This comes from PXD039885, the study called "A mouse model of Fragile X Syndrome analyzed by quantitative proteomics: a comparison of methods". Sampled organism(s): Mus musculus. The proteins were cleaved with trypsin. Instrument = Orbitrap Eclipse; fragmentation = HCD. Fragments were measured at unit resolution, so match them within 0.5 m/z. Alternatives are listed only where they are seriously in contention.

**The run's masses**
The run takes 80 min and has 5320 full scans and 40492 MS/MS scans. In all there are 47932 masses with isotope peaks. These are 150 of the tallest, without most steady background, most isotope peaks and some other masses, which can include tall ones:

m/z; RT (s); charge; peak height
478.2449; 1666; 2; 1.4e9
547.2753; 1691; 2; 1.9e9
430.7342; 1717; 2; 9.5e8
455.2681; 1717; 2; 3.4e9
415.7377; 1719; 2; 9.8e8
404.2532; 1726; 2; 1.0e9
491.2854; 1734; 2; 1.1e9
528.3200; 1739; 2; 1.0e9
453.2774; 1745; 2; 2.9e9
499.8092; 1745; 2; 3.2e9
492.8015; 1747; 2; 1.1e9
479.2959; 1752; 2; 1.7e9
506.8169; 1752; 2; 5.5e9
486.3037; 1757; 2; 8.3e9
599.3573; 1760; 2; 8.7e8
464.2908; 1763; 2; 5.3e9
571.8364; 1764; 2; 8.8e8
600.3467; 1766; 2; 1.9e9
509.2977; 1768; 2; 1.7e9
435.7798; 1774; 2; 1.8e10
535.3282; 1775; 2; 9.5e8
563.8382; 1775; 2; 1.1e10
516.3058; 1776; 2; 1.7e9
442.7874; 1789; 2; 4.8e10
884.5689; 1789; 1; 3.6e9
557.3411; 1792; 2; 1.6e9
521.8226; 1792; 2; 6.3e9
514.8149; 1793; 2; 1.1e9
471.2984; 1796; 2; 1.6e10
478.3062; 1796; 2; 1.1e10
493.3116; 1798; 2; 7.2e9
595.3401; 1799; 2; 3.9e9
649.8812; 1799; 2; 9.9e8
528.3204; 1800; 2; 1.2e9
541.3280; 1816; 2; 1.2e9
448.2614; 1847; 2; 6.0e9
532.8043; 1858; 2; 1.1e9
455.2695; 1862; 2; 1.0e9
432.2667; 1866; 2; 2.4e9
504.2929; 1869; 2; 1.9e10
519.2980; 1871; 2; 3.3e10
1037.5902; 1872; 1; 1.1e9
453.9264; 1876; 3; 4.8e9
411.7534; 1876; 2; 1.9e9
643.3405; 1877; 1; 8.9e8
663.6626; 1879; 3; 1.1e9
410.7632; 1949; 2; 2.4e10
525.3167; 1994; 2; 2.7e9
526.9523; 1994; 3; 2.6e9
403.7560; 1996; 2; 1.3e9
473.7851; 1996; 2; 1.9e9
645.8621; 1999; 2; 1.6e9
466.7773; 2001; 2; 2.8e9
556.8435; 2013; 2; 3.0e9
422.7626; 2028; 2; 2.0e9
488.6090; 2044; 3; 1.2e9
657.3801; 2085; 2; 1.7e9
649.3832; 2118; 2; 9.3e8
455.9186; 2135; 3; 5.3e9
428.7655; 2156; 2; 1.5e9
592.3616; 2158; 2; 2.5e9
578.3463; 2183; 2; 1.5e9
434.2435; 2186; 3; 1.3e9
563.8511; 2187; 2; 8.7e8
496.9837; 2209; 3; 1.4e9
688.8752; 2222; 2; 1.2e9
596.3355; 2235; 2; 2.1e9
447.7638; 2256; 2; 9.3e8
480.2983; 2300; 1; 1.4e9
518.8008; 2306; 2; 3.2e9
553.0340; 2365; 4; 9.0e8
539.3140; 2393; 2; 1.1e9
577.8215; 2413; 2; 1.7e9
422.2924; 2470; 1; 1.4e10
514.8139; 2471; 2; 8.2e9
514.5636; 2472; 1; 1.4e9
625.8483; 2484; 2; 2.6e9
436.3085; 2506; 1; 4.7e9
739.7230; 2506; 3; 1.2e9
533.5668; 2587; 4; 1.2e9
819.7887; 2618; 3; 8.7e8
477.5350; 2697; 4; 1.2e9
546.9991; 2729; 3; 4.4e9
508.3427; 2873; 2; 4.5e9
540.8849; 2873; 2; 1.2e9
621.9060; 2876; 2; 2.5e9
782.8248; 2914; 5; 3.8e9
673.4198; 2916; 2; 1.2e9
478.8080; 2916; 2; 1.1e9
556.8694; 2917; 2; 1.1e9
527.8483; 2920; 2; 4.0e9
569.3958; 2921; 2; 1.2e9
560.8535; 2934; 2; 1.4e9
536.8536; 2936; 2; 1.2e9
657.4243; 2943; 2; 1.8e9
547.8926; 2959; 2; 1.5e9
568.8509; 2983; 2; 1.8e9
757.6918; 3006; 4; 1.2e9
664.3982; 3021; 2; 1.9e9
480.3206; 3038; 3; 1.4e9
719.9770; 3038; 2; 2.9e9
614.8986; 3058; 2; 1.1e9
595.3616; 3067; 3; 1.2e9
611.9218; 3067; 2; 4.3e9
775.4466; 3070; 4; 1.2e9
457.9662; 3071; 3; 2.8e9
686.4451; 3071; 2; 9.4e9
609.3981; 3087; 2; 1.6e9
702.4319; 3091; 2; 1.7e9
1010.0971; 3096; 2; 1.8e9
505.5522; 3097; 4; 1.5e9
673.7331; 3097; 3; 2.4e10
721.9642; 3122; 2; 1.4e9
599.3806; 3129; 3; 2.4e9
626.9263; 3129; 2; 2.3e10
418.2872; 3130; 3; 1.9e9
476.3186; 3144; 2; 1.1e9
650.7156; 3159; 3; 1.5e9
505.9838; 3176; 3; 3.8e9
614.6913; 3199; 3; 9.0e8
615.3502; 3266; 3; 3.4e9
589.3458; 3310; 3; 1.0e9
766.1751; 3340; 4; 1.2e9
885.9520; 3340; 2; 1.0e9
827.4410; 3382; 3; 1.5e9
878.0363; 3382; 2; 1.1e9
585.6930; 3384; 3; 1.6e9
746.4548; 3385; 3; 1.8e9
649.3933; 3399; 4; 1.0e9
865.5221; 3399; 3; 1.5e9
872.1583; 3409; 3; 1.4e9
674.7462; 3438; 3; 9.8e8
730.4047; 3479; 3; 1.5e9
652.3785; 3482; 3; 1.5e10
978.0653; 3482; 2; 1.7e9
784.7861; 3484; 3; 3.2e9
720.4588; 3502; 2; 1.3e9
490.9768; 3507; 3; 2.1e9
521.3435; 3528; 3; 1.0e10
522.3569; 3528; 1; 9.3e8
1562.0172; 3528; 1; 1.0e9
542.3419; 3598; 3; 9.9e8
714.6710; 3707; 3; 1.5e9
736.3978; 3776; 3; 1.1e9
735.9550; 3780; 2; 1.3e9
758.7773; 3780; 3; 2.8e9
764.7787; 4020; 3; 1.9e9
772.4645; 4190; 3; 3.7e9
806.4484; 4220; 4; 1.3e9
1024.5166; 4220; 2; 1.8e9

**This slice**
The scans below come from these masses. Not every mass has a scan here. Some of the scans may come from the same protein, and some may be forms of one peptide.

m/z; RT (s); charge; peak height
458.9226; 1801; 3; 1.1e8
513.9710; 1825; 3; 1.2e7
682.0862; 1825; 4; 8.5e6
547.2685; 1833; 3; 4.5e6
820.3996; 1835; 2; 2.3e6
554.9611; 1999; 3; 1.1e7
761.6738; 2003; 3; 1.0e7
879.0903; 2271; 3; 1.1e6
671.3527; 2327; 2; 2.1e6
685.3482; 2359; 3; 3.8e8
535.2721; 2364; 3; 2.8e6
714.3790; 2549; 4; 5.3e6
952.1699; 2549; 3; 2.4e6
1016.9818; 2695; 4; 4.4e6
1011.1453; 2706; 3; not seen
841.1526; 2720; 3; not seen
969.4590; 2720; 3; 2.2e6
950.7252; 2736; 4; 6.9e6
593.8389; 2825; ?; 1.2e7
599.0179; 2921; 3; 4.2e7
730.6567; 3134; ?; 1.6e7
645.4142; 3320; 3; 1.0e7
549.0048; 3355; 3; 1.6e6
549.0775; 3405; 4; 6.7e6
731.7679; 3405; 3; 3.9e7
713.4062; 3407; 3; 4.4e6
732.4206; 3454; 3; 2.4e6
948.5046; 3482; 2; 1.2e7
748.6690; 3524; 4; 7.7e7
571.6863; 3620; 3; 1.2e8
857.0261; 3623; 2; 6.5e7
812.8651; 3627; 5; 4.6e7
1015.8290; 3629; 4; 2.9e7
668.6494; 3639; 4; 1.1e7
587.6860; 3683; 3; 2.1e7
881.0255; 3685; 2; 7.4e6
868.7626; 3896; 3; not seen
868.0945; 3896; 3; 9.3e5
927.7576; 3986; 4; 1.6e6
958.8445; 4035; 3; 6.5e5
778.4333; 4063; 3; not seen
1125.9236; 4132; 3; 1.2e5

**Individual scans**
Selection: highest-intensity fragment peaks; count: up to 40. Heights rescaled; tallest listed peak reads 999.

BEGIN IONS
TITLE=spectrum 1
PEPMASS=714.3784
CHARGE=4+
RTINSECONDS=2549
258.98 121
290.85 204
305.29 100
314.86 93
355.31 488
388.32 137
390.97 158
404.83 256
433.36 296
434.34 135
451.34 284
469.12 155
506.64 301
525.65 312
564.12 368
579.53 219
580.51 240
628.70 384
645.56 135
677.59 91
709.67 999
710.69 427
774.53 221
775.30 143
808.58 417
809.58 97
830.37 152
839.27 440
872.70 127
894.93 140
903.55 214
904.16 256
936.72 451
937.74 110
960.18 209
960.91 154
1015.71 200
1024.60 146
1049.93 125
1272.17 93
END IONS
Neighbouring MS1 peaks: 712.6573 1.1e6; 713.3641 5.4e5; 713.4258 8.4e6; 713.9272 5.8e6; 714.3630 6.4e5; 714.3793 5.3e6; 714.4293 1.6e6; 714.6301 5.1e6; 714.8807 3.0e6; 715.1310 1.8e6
Peak assignments:
709.67 b3
355.31 b3 2+
936.72 b5
839.27 y8 2+
710.69 b3 iso1
808.58 b4
628.70 y5 2+
564.12 y4 2+
525.65 b6 2+
506.64 y3 2+
433.36 b1
451.34 y1
580.51 b2
774.53 y7 2+
579.53 y2
903.55 y9 2+
960.18 y10 2+
469.12 b5 2+
645.56 b8-H2O 2+
1049.93 b6
937.74 b5 iso1
809.58 b4 iso1
Likeliest peptide: [+304.2071]-QM[+15.9949]EVQLEEEYEDK[+304.2071]QK[+304.2071], firm, 99%

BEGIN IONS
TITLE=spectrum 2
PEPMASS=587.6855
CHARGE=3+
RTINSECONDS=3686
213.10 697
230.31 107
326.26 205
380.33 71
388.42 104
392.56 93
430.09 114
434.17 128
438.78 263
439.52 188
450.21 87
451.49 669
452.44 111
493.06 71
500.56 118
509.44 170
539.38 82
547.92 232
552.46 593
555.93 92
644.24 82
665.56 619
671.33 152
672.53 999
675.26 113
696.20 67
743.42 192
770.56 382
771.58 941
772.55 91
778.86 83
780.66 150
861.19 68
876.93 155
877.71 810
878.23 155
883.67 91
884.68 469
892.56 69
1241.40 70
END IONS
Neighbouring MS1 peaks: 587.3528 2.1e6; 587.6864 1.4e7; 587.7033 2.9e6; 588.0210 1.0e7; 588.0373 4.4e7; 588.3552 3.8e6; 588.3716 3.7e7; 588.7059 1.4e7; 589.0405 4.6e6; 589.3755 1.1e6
Peak assignments:
672.53 b3
771.58 b4
877.71 y5
451.49 y1
665.56 y3
552.46 y2
884.68 b5
439.52 y5 2+
509.44 b2
780.66 y4
434.17 b5-H2O 2+
772.55 b4 iso1
Likeliest peptide: [+304.2071]-FGYVLPDITK[+304.2071], firm, 99%

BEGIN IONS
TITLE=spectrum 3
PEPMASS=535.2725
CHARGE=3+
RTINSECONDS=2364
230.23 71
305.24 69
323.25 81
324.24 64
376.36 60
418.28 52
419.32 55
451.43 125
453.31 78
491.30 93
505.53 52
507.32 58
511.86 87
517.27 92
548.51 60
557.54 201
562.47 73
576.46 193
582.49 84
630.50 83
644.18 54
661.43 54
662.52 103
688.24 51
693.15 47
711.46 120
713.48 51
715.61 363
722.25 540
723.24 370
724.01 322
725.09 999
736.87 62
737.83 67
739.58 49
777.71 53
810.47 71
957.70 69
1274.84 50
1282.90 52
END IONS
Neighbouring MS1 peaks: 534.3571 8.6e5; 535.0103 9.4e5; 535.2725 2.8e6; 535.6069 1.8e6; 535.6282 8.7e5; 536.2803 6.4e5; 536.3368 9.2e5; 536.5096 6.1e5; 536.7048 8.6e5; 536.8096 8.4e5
Peak assignments:
715.61 b9 2+
557.54 y8 2+
576.46 b7 2+
711.46 y5
491.30 b2
511.86 b6 2+
582.49 y4
630.50 b3-NH3
453.31 y3
810.47 y6
957.70 y7
548.51 y8-H2O 2+
376.36 b1
Likeliest peptide: [+304.2071]-ADRFVEEYDR, firm, 99%

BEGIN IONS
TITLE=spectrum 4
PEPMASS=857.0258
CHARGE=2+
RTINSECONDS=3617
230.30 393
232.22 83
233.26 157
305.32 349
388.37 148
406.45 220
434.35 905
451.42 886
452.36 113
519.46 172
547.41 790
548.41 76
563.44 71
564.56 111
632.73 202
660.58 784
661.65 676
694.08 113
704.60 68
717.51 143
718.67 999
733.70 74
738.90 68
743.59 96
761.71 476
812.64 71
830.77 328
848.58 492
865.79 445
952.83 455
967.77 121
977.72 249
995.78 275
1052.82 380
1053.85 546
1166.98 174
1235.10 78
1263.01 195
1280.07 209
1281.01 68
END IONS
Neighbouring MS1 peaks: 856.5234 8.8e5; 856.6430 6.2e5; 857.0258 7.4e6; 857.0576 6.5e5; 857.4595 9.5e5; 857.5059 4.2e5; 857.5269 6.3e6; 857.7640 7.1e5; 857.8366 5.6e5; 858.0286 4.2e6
Peak assignments:
718.67 y4
434.35 b1
451.42 y1
547.41 b2
660.58 b3
1053.85 y7
761.71 b4
952.83 y6
865.79 y5
1052.82 b7
830.77 b5-H2O
995.78 b6
977.72 b6-H2O
406.45 a1
1280.07 y9
632.73 a3
1263.01 b9
1166.98 y8
519.46 a2
967.77 a6
452.36 y1 iso1
564.56 y2
743.59 b4-H2O
1235.10 a9
548.41 b2 iso1
733.70 a4
1281.01 y9 iso1
Likeliest peptide: [+304.2071]-ELLTSFGPLK[+304.2071], firm, 99%

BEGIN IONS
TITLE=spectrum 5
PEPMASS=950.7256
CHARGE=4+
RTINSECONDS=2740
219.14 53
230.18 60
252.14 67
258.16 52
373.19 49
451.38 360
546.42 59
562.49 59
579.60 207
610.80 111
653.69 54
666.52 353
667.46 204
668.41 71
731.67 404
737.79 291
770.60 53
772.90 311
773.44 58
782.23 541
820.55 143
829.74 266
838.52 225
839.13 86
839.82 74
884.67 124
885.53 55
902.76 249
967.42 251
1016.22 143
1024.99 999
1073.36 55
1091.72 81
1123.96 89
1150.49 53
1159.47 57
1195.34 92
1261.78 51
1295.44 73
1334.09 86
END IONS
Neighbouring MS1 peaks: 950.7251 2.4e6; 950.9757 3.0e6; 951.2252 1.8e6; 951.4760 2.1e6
Peak assignments:
782.23 b11 2+
731.67 b10 2+
451.38 y1
666.52 y3
737.79 y4
829.74 b12-H2O 2+
967.42 b14 2+
902.76 b13 2+
838.52 b12 2+
579.60 y2
884.67 y5
610.80 b8 2+
1123.96 b17 2+
1091.72 b7
1295.44 b22 2+
562.49 y2-NH3
546.42 b7 2+
1159.47 b18 2+
1073.36 b16 2+
885.53 y5 iso1
Likeliest peptide: [+304.2071]-DRPSESDELQTIQEDPTAASGGLDVM[+15.9949]ASQK[+304.2071], firm, 99%

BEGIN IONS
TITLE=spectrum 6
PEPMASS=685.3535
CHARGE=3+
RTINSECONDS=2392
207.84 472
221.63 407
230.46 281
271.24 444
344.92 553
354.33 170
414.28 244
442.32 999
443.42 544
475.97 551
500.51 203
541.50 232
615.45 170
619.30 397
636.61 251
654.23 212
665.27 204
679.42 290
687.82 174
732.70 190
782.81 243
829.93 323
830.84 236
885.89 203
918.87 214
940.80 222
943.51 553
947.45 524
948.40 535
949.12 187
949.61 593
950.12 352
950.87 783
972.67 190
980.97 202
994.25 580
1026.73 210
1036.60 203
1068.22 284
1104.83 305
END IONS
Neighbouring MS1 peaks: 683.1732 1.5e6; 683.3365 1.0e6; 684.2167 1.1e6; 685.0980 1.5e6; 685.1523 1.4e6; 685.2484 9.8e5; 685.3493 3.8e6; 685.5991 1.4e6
Peak assignments:
475.97 y7 2+
619.30 b4
1104.83 b9
679.42 prec-H2O 3+
782.81 y14 2+
940.80 b15 2+
732.70 b5
Likeliest peptide: [+304.2071]-GEGAIGSLDYTPEERR, good, 90%

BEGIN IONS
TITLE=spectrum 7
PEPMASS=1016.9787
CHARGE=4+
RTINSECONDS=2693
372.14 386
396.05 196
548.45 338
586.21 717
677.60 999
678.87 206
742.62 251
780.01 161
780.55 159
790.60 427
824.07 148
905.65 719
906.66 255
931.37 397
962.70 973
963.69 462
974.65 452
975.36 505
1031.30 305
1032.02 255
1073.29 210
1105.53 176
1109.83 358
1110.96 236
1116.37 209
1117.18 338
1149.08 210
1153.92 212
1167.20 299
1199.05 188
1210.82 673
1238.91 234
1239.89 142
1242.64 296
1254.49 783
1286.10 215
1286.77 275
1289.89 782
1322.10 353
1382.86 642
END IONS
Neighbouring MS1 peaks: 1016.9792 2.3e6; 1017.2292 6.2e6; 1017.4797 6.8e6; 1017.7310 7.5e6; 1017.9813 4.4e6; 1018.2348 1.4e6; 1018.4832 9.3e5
Peak assignments:
677.60 b4
962.70 b7
1254.49 b23 2+
905.65 b6
586.21 y10 2+
1210.82 b22 2+
963.69 b7 iso1
974.65 y18 2+
790.60 b5
931.37 y17 2+
372.14 y6 2+
1109.83 b8
548.45 b3
1031.30 y19 2+
1167.20 b21 2+
906.66 b6 iso1
742.62 y6
1110.96 b8 iso1
1238.91 b9
1286.10 y24 2+
396.05 b5 2+
1199.05 y22 2+
780.01 y13 2+
1239.89 b9 iso1
Likeliest peptide: [+304.2071]-GGEELDGFEGEASSTSM[+15.9949]ISGASSPYQPTTEPVSQRR, good, 90%

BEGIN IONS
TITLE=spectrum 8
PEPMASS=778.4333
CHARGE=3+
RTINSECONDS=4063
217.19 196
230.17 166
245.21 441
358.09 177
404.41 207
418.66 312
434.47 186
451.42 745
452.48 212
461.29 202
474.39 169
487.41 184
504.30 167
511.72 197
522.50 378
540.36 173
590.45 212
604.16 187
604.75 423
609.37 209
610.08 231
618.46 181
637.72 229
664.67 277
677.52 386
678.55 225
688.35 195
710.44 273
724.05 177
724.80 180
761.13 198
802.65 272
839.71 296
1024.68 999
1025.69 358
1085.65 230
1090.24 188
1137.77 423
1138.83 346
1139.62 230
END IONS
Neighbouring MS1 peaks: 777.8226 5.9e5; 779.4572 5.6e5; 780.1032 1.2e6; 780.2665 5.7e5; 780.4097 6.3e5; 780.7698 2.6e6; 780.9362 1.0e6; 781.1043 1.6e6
Peak assignments:
1024.68 b7
451.42 y1
1137.77 b8
522.50 y2
1025.69 b7 iso1
1138.83 b8 iso1
839.71 y5
710.44 y4
452.48 y1 iso1
434.47 b1
Likeliest peptide: [+304.2071]-EFADSLGIPFLETSAK[+304.2071], good, 90%

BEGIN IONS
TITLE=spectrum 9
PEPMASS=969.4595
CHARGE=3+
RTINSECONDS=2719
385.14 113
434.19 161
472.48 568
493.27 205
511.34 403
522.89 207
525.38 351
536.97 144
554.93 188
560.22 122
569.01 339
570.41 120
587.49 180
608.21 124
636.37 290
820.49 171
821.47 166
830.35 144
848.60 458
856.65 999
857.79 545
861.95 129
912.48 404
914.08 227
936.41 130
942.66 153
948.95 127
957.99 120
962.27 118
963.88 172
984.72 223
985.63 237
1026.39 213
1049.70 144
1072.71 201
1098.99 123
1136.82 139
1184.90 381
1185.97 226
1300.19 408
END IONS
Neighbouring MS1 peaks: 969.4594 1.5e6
Peak assignments:
856.65 y8
472.48 y4
857.79 y8 iso1
912.48 b5
1184.90 y11
525.38 b6 2+
569.01 b7 2+
636.37 b3
1185.97 y11 iso1
984.72 y9
1026.39 b16 2+
587.49 y5
963.88 prec-H2O 3+
1049.70 b6
861.95 b13 2+
570.41 y5-NH3
962.27 b15 2+
Likeliest peptide: [+304.2071]-ESDM[+15.9949]EHSPSGTEDSLQPATDLLAR, good, 90%

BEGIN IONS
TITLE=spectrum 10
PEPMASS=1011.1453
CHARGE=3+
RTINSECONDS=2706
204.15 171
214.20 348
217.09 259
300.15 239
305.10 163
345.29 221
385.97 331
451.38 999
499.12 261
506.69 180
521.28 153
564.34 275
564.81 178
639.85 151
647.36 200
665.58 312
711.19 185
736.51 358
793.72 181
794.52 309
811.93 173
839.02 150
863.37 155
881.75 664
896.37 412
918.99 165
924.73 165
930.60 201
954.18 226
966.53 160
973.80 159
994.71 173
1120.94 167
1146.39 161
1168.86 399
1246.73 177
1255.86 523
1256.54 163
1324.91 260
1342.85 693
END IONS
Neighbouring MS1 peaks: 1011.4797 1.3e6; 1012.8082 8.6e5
Peak assignments:
451.38 y1
1342.85 y10
881.75 y5
1255.86 y9
896.37 b5
1168.86 y8
736.51 b4
665.58 y3
794.52 y4
564.34 y2
1324.91 y10-H2O
994.71 y6
1256.54 y20 2+
521.28 b2
Likeliest peptide: [+304.2071]-SESQC[+57.0215]DEDSVTM[+15.9949]SSSSLSETLK[+304.2071], firm, 99%

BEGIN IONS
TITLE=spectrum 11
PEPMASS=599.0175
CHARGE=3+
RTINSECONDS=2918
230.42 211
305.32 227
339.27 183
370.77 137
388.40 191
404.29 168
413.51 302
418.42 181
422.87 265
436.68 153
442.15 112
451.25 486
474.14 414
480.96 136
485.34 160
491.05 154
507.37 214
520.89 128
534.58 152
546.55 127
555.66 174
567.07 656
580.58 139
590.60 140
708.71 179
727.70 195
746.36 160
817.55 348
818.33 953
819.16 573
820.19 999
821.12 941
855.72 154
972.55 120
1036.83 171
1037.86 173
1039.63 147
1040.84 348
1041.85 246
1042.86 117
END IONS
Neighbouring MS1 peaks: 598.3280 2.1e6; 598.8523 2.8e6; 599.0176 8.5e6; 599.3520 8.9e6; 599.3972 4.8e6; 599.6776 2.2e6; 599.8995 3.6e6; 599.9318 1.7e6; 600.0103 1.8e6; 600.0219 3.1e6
Peak assignments:
451.25 y1
413.51 y4 2+
485.34 b5 2+
436.68 b4 2+
580.58 y2
Likeliest peptide: [+304.2071]-TRYFPVFEK[+304.2071], good, 90%

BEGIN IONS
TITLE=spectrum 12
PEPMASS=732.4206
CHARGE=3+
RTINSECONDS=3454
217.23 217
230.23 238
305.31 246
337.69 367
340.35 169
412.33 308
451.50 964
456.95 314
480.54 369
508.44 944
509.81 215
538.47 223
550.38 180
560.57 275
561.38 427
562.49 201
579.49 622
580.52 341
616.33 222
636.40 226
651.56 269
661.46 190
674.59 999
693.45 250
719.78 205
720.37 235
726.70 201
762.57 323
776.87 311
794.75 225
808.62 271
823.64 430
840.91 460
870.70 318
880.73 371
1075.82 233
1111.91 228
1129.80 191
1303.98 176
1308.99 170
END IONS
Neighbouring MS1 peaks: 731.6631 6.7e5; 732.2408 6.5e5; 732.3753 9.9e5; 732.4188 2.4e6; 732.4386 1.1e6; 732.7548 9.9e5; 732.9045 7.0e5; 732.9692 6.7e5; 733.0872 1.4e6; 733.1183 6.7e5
Peak assignments:
674.59 b3
451.50 y1
508.44 y2
579.49 y3
823.64 y5
561.38 b2
880.73 y6
870.70 b5
412.33 y5 2+
1129.80 b8
Likeliest peptide: [+304.2071]-QQLPVGTTWGPFAGK[+304.2071], firm, 99%

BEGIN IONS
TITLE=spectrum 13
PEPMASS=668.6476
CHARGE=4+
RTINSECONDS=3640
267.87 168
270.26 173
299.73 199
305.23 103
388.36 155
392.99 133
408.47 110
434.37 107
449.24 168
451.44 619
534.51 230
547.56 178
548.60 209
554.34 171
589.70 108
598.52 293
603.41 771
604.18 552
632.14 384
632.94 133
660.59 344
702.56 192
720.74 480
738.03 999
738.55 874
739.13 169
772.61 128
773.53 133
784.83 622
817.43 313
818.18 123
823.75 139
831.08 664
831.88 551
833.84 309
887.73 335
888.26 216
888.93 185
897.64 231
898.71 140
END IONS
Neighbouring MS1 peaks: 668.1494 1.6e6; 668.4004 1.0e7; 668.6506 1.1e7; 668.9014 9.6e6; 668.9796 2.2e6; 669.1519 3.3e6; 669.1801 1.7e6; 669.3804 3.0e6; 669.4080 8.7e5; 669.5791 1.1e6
Peak assignments:
738.03 b8 2+
831.08 b9 2+
451.44 y1
632.14 b6 2+
660.59 b3
887.73 b10 2+
598.52 y2
897.64 y5
547.56 b2
898.71 y5 iso1
392.99 y4 2+
773.53 b4
434.37 b1
Likeliest peptide: [+304.2071]-EILLK[+304.2071]GPDWILGEM[+15.9949]K[+304.2071] selected as M+1, firm, 99%

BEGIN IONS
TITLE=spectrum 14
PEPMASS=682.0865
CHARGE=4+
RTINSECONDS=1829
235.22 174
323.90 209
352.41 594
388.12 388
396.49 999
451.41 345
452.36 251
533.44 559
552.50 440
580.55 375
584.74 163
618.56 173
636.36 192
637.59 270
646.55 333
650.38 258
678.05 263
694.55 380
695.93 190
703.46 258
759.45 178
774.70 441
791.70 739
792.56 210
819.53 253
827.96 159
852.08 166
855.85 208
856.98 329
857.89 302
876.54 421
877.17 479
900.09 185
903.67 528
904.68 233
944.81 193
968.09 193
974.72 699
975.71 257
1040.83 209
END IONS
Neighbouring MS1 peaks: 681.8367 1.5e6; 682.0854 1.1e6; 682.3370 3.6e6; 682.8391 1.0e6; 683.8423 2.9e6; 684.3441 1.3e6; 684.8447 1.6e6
Peak assignments:
396.49 y4 2+
791.70 y4
974.72 b7
533.44 b2
903.67 b6
774.70 b5
552.50 y11 3+
876.54 y12 2+
694.55 y3
580.55 y2
451.41 y1
646.55 b3
678.05 prec-H2O 4+
703.46 b4
975.71 b7 iso1
904.68 b6 iso1
792.56 y4 iso1
1040.83 y16 2+
323.90 b3 2+
759.45 y10 2+ or b18 3+
618.56 a3
584.74 y12 3+
827.96 y11 2+
Likeliest peptide: [+304.2071]-NNLGAEAPHQN[+0.9840]GEC[+57.0215]HPNEK[+304.2071], good, 90%; or [+304.2071]-NNLGAEAPHQ[+0.9840]NGEC[+57.0215]HPNEK[+304.2071], speculative, 5%
The peaks do not settle the modification site.

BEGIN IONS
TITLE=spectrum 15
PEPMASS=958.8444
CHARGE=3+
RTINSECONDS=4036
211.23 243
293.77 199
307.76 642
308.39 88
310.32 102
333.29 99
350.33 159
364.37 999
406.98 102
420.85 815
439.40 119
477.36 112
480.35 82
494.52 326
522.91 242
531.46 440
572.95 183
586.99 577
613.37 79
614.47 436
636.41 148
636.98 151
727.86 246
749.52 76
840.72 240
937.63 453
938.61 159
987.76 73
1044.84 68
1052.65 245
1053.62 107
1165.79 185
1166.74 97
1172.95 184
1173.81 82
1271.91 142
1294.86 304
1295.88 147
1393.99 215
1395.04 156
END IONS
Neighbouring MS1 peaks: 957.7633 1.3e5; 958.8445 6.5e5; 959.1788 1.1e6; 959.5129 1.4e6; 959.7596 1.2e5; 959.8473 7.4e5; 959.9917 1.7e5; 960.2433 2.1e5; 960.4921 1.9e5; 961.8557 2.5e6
Peak assignments:
364.37 b4 2+
420.85 b5 2+
307.76 b3 2+
586.99 b8 2+
937.63 y8
614.47 b3
494.52 b6 2+
1294.86 y11
727.86 b4
1052.65 y9
522.91 b7 2+
840.72 b5
1393.99 y12
1165.79 y10
1172.95 b8
938.61 y8 iso1
1395.04 y12 iso1
1295.88 y11 iso1
1271.91 b9
477.36 b2
1053.62 y9 iso1
1166.74 y10 iso1
1173.81 b8 iso1
749.52 y6
987.76 b6
1044.84 b7
Likeliest peptide: [+304.2071]-DGHLLFGQVPLVEIDGMMLTQTR, firm, 99%

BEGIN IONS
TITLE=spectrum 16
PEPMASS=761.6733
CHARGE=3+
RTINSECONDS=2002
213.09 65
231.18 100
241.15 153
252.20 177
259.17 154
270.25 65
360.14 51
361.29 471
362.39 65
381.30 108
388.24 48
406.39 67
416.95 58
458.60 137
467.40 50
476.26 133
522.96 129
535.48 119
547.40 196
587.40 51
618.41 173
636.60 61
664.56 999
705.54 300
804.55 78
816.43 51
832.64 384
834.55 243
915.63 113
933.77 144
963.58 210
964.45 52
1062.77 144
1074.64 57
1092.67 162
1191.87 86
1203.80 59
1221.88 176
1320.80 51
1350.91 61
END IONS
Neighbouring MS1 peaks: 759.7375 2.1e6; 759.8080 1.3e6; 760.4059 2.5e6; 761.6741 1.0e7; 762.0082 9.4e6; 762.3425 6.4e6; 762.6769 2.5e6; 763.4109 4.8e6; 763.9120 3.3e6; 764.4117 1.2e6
Peak assignments:
664.56 b3
361.29 y3
832.64 b5
705.54 y7
834.55 y8
963.58 y9
547.40 y5
618.41 y6
1092.67 y10
933.77 b6
1062.77 b7
476.26 y4
535.48 b2
915.63 b6-H2O
381.30 b4 2+
1191.87 b8
804.55 a5
406.39 b1
362.39 y3 iso1
636.60 a3
1350.91 y12
416.95 b5 2+
1074.64 y10-H2O
964.45 y9 iso1
1320.80 b9
467.40 b6 2+
Likeliest peptide: [+304.2071]-TEEPATEEEEESAADGER, firm, 99%

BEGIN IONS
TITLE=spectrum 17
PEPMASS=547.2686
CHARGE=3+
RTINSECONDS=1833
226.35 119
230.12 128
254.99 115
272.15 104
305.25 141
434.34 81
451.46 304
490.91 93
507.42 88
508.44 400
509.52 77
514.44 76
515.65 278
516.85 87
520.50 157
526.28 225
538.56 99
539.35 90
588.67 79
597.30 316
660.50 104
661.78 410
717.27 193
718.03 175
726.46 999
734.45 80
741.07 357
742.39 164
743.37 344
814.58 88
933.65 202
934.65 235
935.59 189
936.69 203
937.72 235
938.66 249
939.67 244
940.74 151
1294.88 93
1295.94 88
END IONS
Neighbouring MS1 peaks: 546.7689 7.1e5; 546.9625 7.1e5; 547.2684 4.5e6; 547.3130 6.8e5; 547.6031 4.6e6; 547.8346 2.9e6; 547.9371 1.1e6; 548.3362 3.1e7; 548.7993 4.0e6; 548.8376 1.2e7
Peak assignments:
661.78 y9 2+
508.44 y2
597.30 y8 2+
451.46 y1
937.72 y6
742.39 b6-H2O
226.35 y1 2+
254.99 y2 2+
538.56 y7-H2O 2+
434.34 y1-NH3
734.45 y4-NH3
509.52 y2 iso1
Likeliest peptide: [+42.0106]-M[+15.9949]EEVRGENEGK[+304.2071], good, 95%

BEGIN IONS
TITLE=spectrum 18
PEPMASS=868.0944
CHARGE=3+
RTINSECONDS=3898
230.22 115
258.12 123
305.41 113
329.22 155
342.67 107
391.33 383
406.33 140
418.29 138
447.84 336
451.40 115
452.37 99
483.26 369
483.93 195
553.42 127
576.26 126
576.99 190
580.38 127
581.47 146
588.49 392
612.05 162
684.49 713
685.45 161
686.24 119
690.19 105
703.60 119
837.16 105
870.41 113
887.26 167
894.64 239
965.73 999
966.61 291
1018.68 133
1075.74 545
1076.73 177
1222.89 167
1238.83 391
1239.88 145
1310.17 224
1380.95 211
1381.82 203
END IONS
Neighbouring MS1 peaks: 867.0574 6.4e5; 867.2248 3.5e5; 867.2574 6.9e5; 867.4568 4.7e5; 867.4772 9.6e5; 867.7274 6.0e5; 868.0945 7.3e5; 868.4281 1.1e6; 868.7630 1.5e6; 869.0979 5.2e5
Peak assignments:
965.73 b6
684.49 b3
1075.74 y10
588.49 y5
1238.83 y11
391.33 b4 2+
447.84 b5 2+
966.61 b6 iso1
894.64 b5
1380.95 y13
1381.82 y13 iso1
1076.73 y10 iso1
1222.89 b8
685.45 b3 iso1
1239.88 y11 iso1
406.33 b1
418.29 y3
1018.68 y9
553.42 b2
703.60 y6
Likeliest peptide: [+304.2071]-TFMPIAWAAAYGNNSDGIENR, firm, 99%

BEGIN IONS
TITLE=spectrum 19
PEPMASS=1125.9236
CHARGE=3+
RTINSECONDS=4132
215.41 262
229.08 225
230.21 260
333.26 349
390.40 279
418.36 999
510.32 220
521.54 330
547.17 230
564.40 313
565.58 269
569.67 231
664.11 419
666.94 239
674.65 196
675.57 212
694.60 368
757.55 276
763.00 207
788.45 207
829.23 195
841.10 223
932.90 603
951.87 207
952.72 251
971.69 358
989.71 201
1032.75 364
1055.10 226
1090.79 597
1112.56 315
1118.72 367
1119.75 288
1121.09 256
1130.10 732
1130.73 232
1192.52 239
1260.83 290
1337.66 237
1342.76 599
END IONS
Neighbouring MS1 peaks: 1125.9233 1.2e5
Peak assignments:
418.36 b1
932.90 y13 2+
664.11 y9 2+
694.60 b3
1118.72 b7
1032.75 y15 2+
971.69 b6
521.54 y6 2+
1119.75 b7 iso1
390.40 a1 or y4 2+
Likeliest peptide: [+304.2071]-LFEYGGFPPEANYLFLGDYVDRGK[+304.2071], good, 90%

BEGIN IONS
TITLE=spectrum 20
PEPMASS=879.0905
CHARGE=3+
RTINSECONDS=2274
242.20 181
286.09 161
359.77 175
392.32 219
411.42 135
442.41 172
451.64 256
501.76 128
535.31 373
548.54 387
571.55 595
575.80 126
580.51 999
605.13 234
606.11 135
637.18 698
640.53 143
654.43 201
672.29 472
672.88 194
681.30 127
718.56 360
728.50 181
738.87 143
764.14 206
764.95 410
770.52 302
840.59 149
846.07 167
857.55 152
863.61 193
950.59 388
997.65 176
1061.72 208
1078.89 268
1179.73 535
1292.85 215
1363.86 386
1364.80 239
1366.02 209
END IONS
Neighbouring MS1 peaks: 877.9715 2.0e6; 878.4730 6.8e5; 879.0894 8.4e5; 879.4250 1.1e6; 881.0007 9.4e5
Peak assignments:
580.51 b7 2+
637.18 b8 2+
571.55 b2
1179.73 y12
950.59 y10
1363.86 y14
535.31 y5
718.56 b3
770.52 b11-H2O 2+
1364.80 y14 iso1
1292.85 y13
863.61 y9
359.77 b3 2+
738.87 y15 2+
Likeliest peptide: [+304.2071]-EHM[+15.9949]PSQELALTQSVGGDSSADR, firm, 99%

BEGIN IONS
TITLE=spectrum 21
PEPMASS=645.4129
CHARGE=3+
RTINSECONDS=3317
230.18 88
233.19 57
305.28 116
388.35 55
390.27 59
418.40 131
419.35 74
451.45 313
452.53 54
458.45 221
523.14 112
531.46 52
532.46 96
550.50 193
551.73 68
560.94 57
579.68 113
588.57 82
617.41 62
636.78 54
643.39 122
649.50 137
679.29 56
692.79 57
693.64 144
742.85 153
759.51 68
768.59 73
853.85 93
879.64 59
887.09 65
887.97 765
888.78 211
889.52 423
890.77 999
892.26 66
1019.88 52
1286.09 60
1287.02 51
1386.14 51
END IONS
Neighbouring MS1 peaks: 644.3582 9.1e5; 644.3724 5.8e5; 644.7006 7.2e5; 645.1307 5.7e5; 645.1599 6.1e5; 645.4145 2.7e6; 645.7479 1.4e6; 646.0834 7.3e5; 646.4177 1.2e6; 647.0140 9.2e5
Peak assignments:
890.77 y5
451.45 y1
458.45 b5 2+
550.50 y2
742.85 b10 2+
649.50 y3
418.40 b1
643.39 b8 2+
579.68 b7 2+
523.14 b6 2+
532.46 y2-H2O
452.53 y1 iso1
531.46 b2
1019.88 y6
Likeliest peptide: [+304.2071]-LLRIDELQVVK[+304.2071], firm, 99%

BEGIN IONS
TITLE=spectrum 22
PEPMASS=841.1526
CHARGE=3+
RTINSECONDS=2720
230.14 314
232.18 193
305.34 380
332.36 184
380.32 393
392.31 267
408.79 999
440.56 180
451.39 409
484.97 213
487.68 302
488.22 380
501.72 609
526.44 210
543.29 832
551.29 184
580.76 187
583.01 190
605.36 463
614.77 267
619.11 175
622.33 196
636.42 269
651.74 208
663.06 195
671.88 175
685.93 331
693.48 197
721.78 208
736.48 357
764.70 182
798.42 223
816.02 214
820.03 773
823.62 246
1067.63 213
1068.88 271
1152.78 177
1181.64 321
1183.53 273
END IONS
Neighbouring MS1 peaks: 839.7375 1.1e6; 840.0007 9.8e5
Peak assignments: no ion series assigned
Likeliest peptide: no reliable match

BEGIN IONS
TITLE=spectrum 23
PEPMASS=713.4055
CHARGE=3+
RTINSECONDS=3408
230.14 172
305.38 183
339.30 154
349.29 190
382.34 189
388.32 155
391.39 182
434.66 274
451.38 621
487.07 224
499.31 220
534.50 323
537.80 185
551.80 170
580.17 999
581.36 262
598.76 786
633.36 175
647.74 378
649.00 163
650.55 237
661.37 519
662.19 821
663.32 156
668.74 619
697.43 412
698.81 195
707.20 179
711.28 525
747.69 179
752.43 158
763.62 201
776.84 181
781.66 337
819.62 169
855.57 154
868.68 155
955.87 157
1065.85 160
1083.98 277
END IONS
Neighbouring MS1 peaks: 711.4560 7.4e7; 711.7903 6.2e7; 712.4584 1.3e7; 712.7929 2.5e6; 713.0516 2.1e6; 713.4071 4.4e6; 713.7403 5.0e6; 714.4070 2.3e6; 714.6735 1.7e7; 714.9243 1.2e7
Peak assignments:
598.76 y2 or b8 2+
451.38 y1
668.74 b3
697.43 y3
781.66 b4
650.55 b3-H2O
763.62 b4-H2O
349.29 y3 2+
955.87 b6
868.68 b5
855.57 y5
Likeliest peptide: [+304.2071]-LYSISSQLSSAVM[+15.9949]K[+304.2071], firm, 99%

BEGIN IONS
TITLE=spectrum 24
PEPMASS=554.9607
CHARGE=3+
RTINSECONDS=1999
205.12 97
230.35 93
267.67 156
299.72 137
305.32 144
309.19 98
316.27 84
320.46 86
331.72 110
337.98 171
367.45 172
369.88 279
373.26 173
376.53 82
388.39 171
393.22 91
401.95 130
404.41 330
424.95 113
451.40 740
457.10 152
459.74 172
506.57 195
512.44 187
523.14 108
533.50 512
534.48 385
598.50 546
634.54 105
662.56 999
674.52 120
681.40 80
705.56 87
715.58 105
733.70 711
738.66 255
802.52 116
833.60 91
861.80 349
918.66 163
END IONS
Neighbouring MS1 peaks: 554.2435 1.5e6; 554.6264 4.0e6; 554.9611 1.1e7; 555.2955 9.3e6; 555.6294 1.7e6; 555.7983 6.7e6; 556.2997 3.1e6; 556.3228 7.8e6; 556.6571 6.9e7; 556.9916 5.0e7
Peak assignments:
662.56 b3
451.40 y1
733.70 b4
598.50 y2
533.50 b2 or b7 2+
404.41 b1
367.45 b4 2+
918.66 b6
401.95 y4 2+
802.52 y4
715.58 b4-H2O
634.54 a3
376.53 a1
Likeliest peptide: [+304.2071]-VEEAQGM[+15.9949]M[+15.9949]K[+304.2071], firm, 99%

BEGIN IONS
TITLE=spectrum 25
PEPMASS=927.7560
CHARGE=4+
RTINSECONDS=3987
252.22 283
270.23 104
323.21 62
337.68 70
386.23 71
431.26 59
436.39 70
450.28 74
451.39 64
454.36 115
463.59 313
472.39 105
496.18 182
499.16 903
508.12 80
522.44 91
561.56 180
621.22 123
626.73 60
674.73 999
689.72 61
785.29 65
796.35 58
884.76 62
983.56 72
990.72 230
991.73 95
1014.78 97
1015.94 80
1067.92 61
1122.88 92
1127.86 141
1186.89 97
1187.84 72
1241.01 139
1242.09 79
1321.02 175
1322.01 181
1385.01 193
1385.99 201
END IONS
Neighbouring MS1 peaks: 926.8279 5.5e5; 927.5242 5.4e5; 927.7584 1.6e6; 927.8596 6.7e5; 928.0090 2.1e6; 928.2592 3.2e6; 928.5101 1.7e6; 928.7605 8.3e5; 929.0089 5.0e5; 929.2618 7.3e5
Peak assignments:
674.73 b4
499.16 b8-H2O 2+
463.59 b7-H2O 2+
990.72 y9
1385.99 y13 iso1
1385.01 y13
496.18 y9 2+
1322.01 b11-NH3 iso1
561.56 b3
1321.02 b11-NH3
1127.86 b9
1241.01 b10
621.22 b10 2+
1014.78 b8
1186.89 y11
991.73 y9 iso1
508.12 b8 2+
1242.09 b10 iso1
1187.84 y11 iso1
884.76 b15 2+
Likeliest peptide: [+304.2071]-AGQIPATALLPTMTPDGLAVTPTPVPVVGSQM[+15.9949]TR, good, 90%

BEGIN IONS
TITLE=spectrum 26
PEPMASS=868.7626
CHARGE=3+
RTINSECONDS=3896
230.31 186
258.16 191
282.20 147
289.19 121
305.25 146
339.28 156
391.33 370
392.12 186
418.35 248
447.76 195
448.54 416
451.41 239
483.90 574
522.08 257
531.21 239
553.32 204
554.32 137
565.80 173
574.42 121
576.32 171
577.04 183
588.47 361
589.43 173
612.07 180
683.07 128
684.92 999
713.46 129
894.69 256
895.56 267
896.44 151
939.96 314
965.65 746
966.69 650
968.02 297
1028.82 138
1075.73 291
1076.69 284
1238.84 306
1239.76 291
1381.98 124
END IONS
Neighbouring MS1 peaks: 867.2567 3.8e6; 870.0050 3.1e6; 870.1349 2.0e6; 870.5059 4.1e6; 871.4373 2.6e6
Peak assignments:
965.65 b6
391.33 b4 2+
588.47 y5
1238.84 y11
1075.73 y10
1239.76 y11 iso1
894.69 b5
418.35 y3
531.21 y4
553.32 b2
589.43 y5 iso1
683.07 b10 2+
289.19 y2
Likeliest peptide: [+304.2071]-TFMPIAWAAAYGNNSDGIENR selected as M+2, good, 90%

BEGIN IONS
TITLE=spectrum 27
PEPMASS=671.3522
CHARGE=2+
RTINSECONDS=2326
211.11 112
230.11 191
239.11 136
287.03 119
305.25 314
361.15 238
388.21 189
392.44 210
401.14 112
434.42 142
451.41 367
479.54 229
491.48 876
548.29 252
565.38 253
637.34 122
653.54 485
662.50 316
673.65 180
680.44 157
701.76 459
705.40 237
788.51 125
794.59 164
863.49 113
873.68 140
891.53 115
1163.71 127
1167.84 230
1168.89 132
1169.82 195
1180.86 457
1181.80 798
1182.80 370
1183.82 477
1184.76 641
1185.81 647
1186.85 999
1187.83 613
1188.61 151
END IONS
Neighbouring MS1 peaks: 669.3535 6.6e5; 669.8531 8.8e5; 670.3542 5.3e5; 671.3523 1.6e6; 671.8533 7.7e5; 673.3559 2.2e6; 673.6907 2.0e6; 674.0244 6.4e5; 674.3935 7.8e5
Peak assignments:
451.41 y3 or a2
662.50 prec-H2O 2+
705.40 b4
1167.84 b8
479.54 b2
392.44 b1
434.42 y3-NH3
873.68 b6-H2O
1168.89 b8 iso1
637.34 y5
891.53 b6
863.49 y7
Likeliest peptide: [+304.2071]-SSPEVSFER, firm, 99%

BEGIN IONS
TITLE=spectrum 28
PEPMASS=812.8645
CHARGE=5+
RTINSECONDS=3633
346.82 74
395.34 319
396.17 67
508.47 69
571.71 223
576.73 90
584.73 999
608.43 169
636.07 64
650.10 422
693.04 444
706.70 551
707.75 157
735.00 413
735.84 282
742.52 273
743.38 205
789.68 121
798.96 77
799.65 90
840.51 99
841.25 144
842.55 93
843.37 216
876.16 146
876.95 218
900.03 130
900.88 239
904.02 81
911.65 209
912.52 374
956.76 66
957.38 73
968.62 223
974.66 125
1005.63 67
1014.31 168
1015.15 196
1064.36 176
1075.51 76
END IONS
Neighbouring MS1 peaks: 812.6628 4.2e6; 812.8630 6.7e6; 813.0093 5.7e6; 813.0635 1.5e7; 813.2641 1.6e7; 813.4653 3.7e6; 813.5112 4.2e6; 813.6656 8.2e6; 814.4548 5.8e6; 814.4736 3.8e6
Peak assignments:
706.70 b7 2+
693.04 y11 2+
650.10 b6 2+
735.00 b8 2+
395.34 y5 2+
742.52 y12 2+
911.65 b12 2+
1014.31 y17 2+
876.16 b11 2+
900.03 y15 2+
789.68 y5
840.51 b10 2+
842.55 y14 2+
576.73 b5 2+
798.96 y13 2+
346.82 y4 2+
956.76 y16 2+
Likeliest peptide: [+304.2071]-K[+304.2071]TPESFLGPNAALVDLDSLVSRPGPTPPGSK[+304.2071], firm, 99%

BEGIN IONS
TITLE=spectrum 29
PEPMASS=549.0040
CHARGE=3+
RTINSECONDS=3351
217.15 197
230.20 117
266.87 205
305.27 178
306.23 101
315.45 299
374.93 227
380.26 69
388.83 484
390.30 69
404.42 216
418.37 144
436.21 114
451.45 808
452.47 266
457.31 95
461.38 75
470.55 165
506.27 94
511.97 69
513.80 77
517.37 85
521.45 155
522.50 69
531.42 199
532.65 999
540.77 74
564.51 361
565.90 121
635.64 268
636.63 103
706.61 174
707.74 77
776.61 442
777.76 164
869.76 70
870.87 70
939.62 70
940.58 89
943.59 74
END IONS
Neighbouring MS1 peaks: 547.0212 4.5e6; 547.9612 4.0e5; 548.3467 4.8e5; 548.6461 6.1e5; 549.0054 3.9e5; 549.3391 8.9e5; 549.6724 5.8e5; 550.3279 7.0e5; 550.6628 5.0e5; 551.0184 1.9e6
Peak assignments:
532.65 b7-H2O 2+ or b2
451.45 y1
388.83 b4 2+
776.61 b4
564.51 y2
315.45 b3 2+
635.64 y3
452.47 y1 iso1
404.42 b1
266.87 b2 2+
706.61 y4
470.55 b5 2+
777.76 b4 iso1
636.63 y3 iso1
506.27 b6 2+
707.74 y4 iso1
461.38 b5-H2O 2+
869.76 y5
939.62 b5
Likeliest peptide: [+304.2071]-VQPFYAALK[+304.2071], firm, 99%

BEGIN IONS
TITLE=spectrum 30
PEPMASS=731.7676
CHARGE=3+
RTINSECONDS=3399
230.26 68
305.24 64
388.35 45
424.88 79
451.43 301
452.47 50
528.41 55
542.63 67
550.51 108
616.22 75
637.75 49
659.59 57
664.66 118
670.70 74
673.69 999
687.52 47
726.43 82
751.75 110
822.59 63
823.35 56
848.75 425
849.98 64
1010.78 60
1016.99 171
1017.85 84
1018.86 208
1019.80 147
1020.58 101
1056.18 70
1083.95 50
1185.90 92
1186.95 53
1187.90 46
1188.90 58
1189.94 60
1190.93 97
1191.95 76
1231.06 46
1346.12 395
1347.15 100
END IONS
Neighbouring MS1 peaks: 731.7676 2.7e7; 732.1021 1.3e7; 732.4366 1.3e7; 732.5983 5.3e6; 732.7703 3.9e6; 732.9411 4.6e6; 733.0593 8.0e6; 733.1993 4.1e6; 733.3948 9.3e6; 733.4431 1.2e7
Peak assignments:
673.69 b9 2+
848.75 y5
1346.12 b9
451.43 y1
664.66 y3
751.75 y4
550.51 y2
1347.15 b9 iso1
424.88 y5 2+
616.22 b8 2+
670.70 b3-NH3
542.63 b7 2+
822.59 b12 2+
659.59 a3
1083.95 b7
452.47 y1 iso1
687.52 b3
1231.06 b8
Likeliest peptide: [+304.2071]-LRIPEGLFDPSNVK[+304.2071], firm, 99%

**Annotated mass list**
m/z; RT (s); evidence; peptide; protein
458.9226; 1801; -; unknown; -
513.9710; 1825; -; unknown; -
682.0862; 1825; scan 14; [+304.2071]-NNLGAEAPHQN[+0.9840]GEC[+57.0215]HPNEK[+304.2071] (site uncertain); Hsph1
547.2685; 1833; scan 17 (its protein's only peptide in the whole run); [+42.0106]-M[+15.9949]EEVRGENEGK[+304.2071]; Tceal3 (rests on one peptide)
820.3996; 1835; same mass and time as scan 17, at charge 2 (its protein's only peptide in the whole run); [+42.0106]-M[+15.9949]EEVRGENEGK[+304.2071]; Tceal3 (rests on one peptide)
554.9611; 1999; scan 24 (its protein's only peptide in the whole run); [+304.2071]-VEEAQGM[+15.9949]M[+15.9949]K[+304.2071]; Luc7l3 (rests on one peptide)
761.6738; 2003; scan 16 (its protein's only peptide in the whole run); [+304.2071]-TEEPATEEEEESAADGER; Strip2 (rests on one peptide)
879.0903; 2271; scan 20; [+304.2071]-EHM[+15.9949]PSQELALTQSVGGDSSADR; Mettl3
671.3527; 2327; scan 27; [+304.2071]-SSPEVSFER; Zfpm2
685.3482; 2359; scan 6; [+304.2071]-GEGAIGSLDYTPEERR; Ube2j1
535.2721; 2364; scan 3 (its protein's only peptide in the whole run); [+304.2071]-ADRFVEEYDR; Ace (rests on one peptide)
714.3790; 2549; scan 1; [+304.2071]-QM[+15.9949]EVQLEEEYEDK[+304.2071]QK[+304.2071]; Myo18a
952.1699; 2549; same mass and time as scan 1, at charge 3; [+304.2071]-QM[+15.9949]EVQLEEEYEDK[+304.2071]QK[+304.2071]; Myo18a
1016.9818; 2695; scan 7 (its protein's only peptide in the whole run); [+304.2071]-GGEELDGFEGEASSTSM[+15.9949]ISGASSPYQPTTEPVSQRR; Cmtm4 (rests on one peptide)
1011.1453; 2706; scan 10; [+304.2071]-SESQC[+57.0215]DEDSVTM[+15.9949]SSSSLSETLK[+304.2071]; Tsc1
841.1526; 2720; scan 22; unknown; -
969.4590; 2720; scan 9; [+304.2071]-ESDM[+15.9949]EHSPSGTEDSLQPATDLLAR; Zfpm2
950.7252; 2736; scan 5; [+304.2071]-DRPSESDELQTIQEDPTAASGGLDVM[+15.9949]ASQK[+304.2071]; Mbp
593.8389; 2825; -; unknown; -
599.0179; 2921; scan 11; [+304.2071]-TRYFPVFEK[+304.2071]; Gsta4
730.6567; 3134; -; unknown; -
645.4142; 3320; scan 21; [+304.2071]-LLRIDELQVVK[+304.2071]; Ubr5
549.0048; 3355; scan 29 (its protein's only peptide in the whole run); [+304.2071]-VQPFYAALK[+304.2071]; Bbox1 (rests on one peptide)
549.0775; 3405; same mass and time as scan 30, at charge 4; [+304.2071]-LRIPEGLFDPSNVK[+304.2071]; Actl6b
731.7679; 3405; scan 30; [+304.2071]-LRIPEGLFDPSNVK[+304.2071]; Actl6b
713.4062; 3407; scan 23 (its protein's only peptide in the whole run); [+304.2071]-LYSISSQLSSAVM[+15.9949]K[+304.2071]; Il16 (rests on one peptide)
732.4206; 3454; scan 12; [+304.2071]-QQLPVGTTWGPFAGK[+304.2071]; Zfpm2
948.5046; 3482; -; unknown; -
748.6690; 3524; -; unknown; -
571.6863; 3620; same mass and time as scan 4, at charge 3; [+304.2071]-ELLTSFGPLK[+304.2071]; U2af2
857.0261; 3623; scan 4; [+304.2071]-ELLTSFGPLK[+304.2071]; U2af2
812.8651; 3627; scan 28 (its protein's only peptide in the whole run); [+304.2071]-K[+304.2071]TPESFLGPNAALVDLDSLVSRPGPTPPGSK[+304.2071]; Epn1 (rests on one peptide)
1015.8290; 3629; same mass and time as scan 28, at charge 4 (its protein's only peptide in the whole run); [+304.2071]-K[+304.2071]TPESFLGPNAALVDLDSLVSRPGPTPPGSK[+304.2071]; Epn1 (rests on one peptide)
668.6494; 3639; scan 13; [+304.2071]-EILLK[+304.2071]GPDWILGEM[+15.9949]K[+304.2071] selected as M+1; Ndufv1
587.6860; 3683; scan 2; [+304.2071]-FGYVLPDITK[+304.2071]; Mrpl15
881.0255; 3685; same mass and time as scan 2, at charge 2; [+304.2071]-FGYVLPDITK[+304.2071]; Mrpl15
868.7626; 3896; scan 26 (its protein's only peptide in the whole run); [+304.2071]-TFMPIAWAAAYGNNSDGIENR selected as M+2; Zfx (rests on one peptide)
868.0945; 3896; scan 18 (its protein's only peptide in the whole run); [+304.2071]-TFMPIAWAAAYGNNSDGIENR; Zfx (rests on one peptide)
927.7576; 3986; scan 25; [+304.2071]-AGQIPATALLPTMTPDGLAVTPTPVPVVGSQM[+15.9949]TR; U2af2
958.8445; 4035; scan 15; [+304.2071]-DGHLLFGQVPLVEIDGMMLTQTR; Gsta4
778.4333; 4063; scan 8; [+304.2071]-EFADSLGIPFLETSAK[+304.2071]; Rab1a
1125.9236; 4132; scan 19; [+304.2071]-LFEYGGFPPEANYLFLGDYVDRGK[+304.2071]; Ppp1cb

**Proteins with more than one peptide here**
- Scans 4 and 25: 2 peptides of Splicing factor U2AF 65 kDa subunit (U2af2, P26369). These scans cover residues 113-146 and 277-286 of its 475 residues.
- Scans 9, 12 and 27: 3 peptides of Zinc finger protein ZFPM2 (Zfpm2, Q8CCH7). These scans cover residues 118-132, 394-417 and 903-911 of its 1151 residues.
- Scans 11 and 15: 2 peptides of Glutathione S-transferase A4 (Gsta4, P24472). These scans cover residues 47-69 and 130-138 of its 222 residues.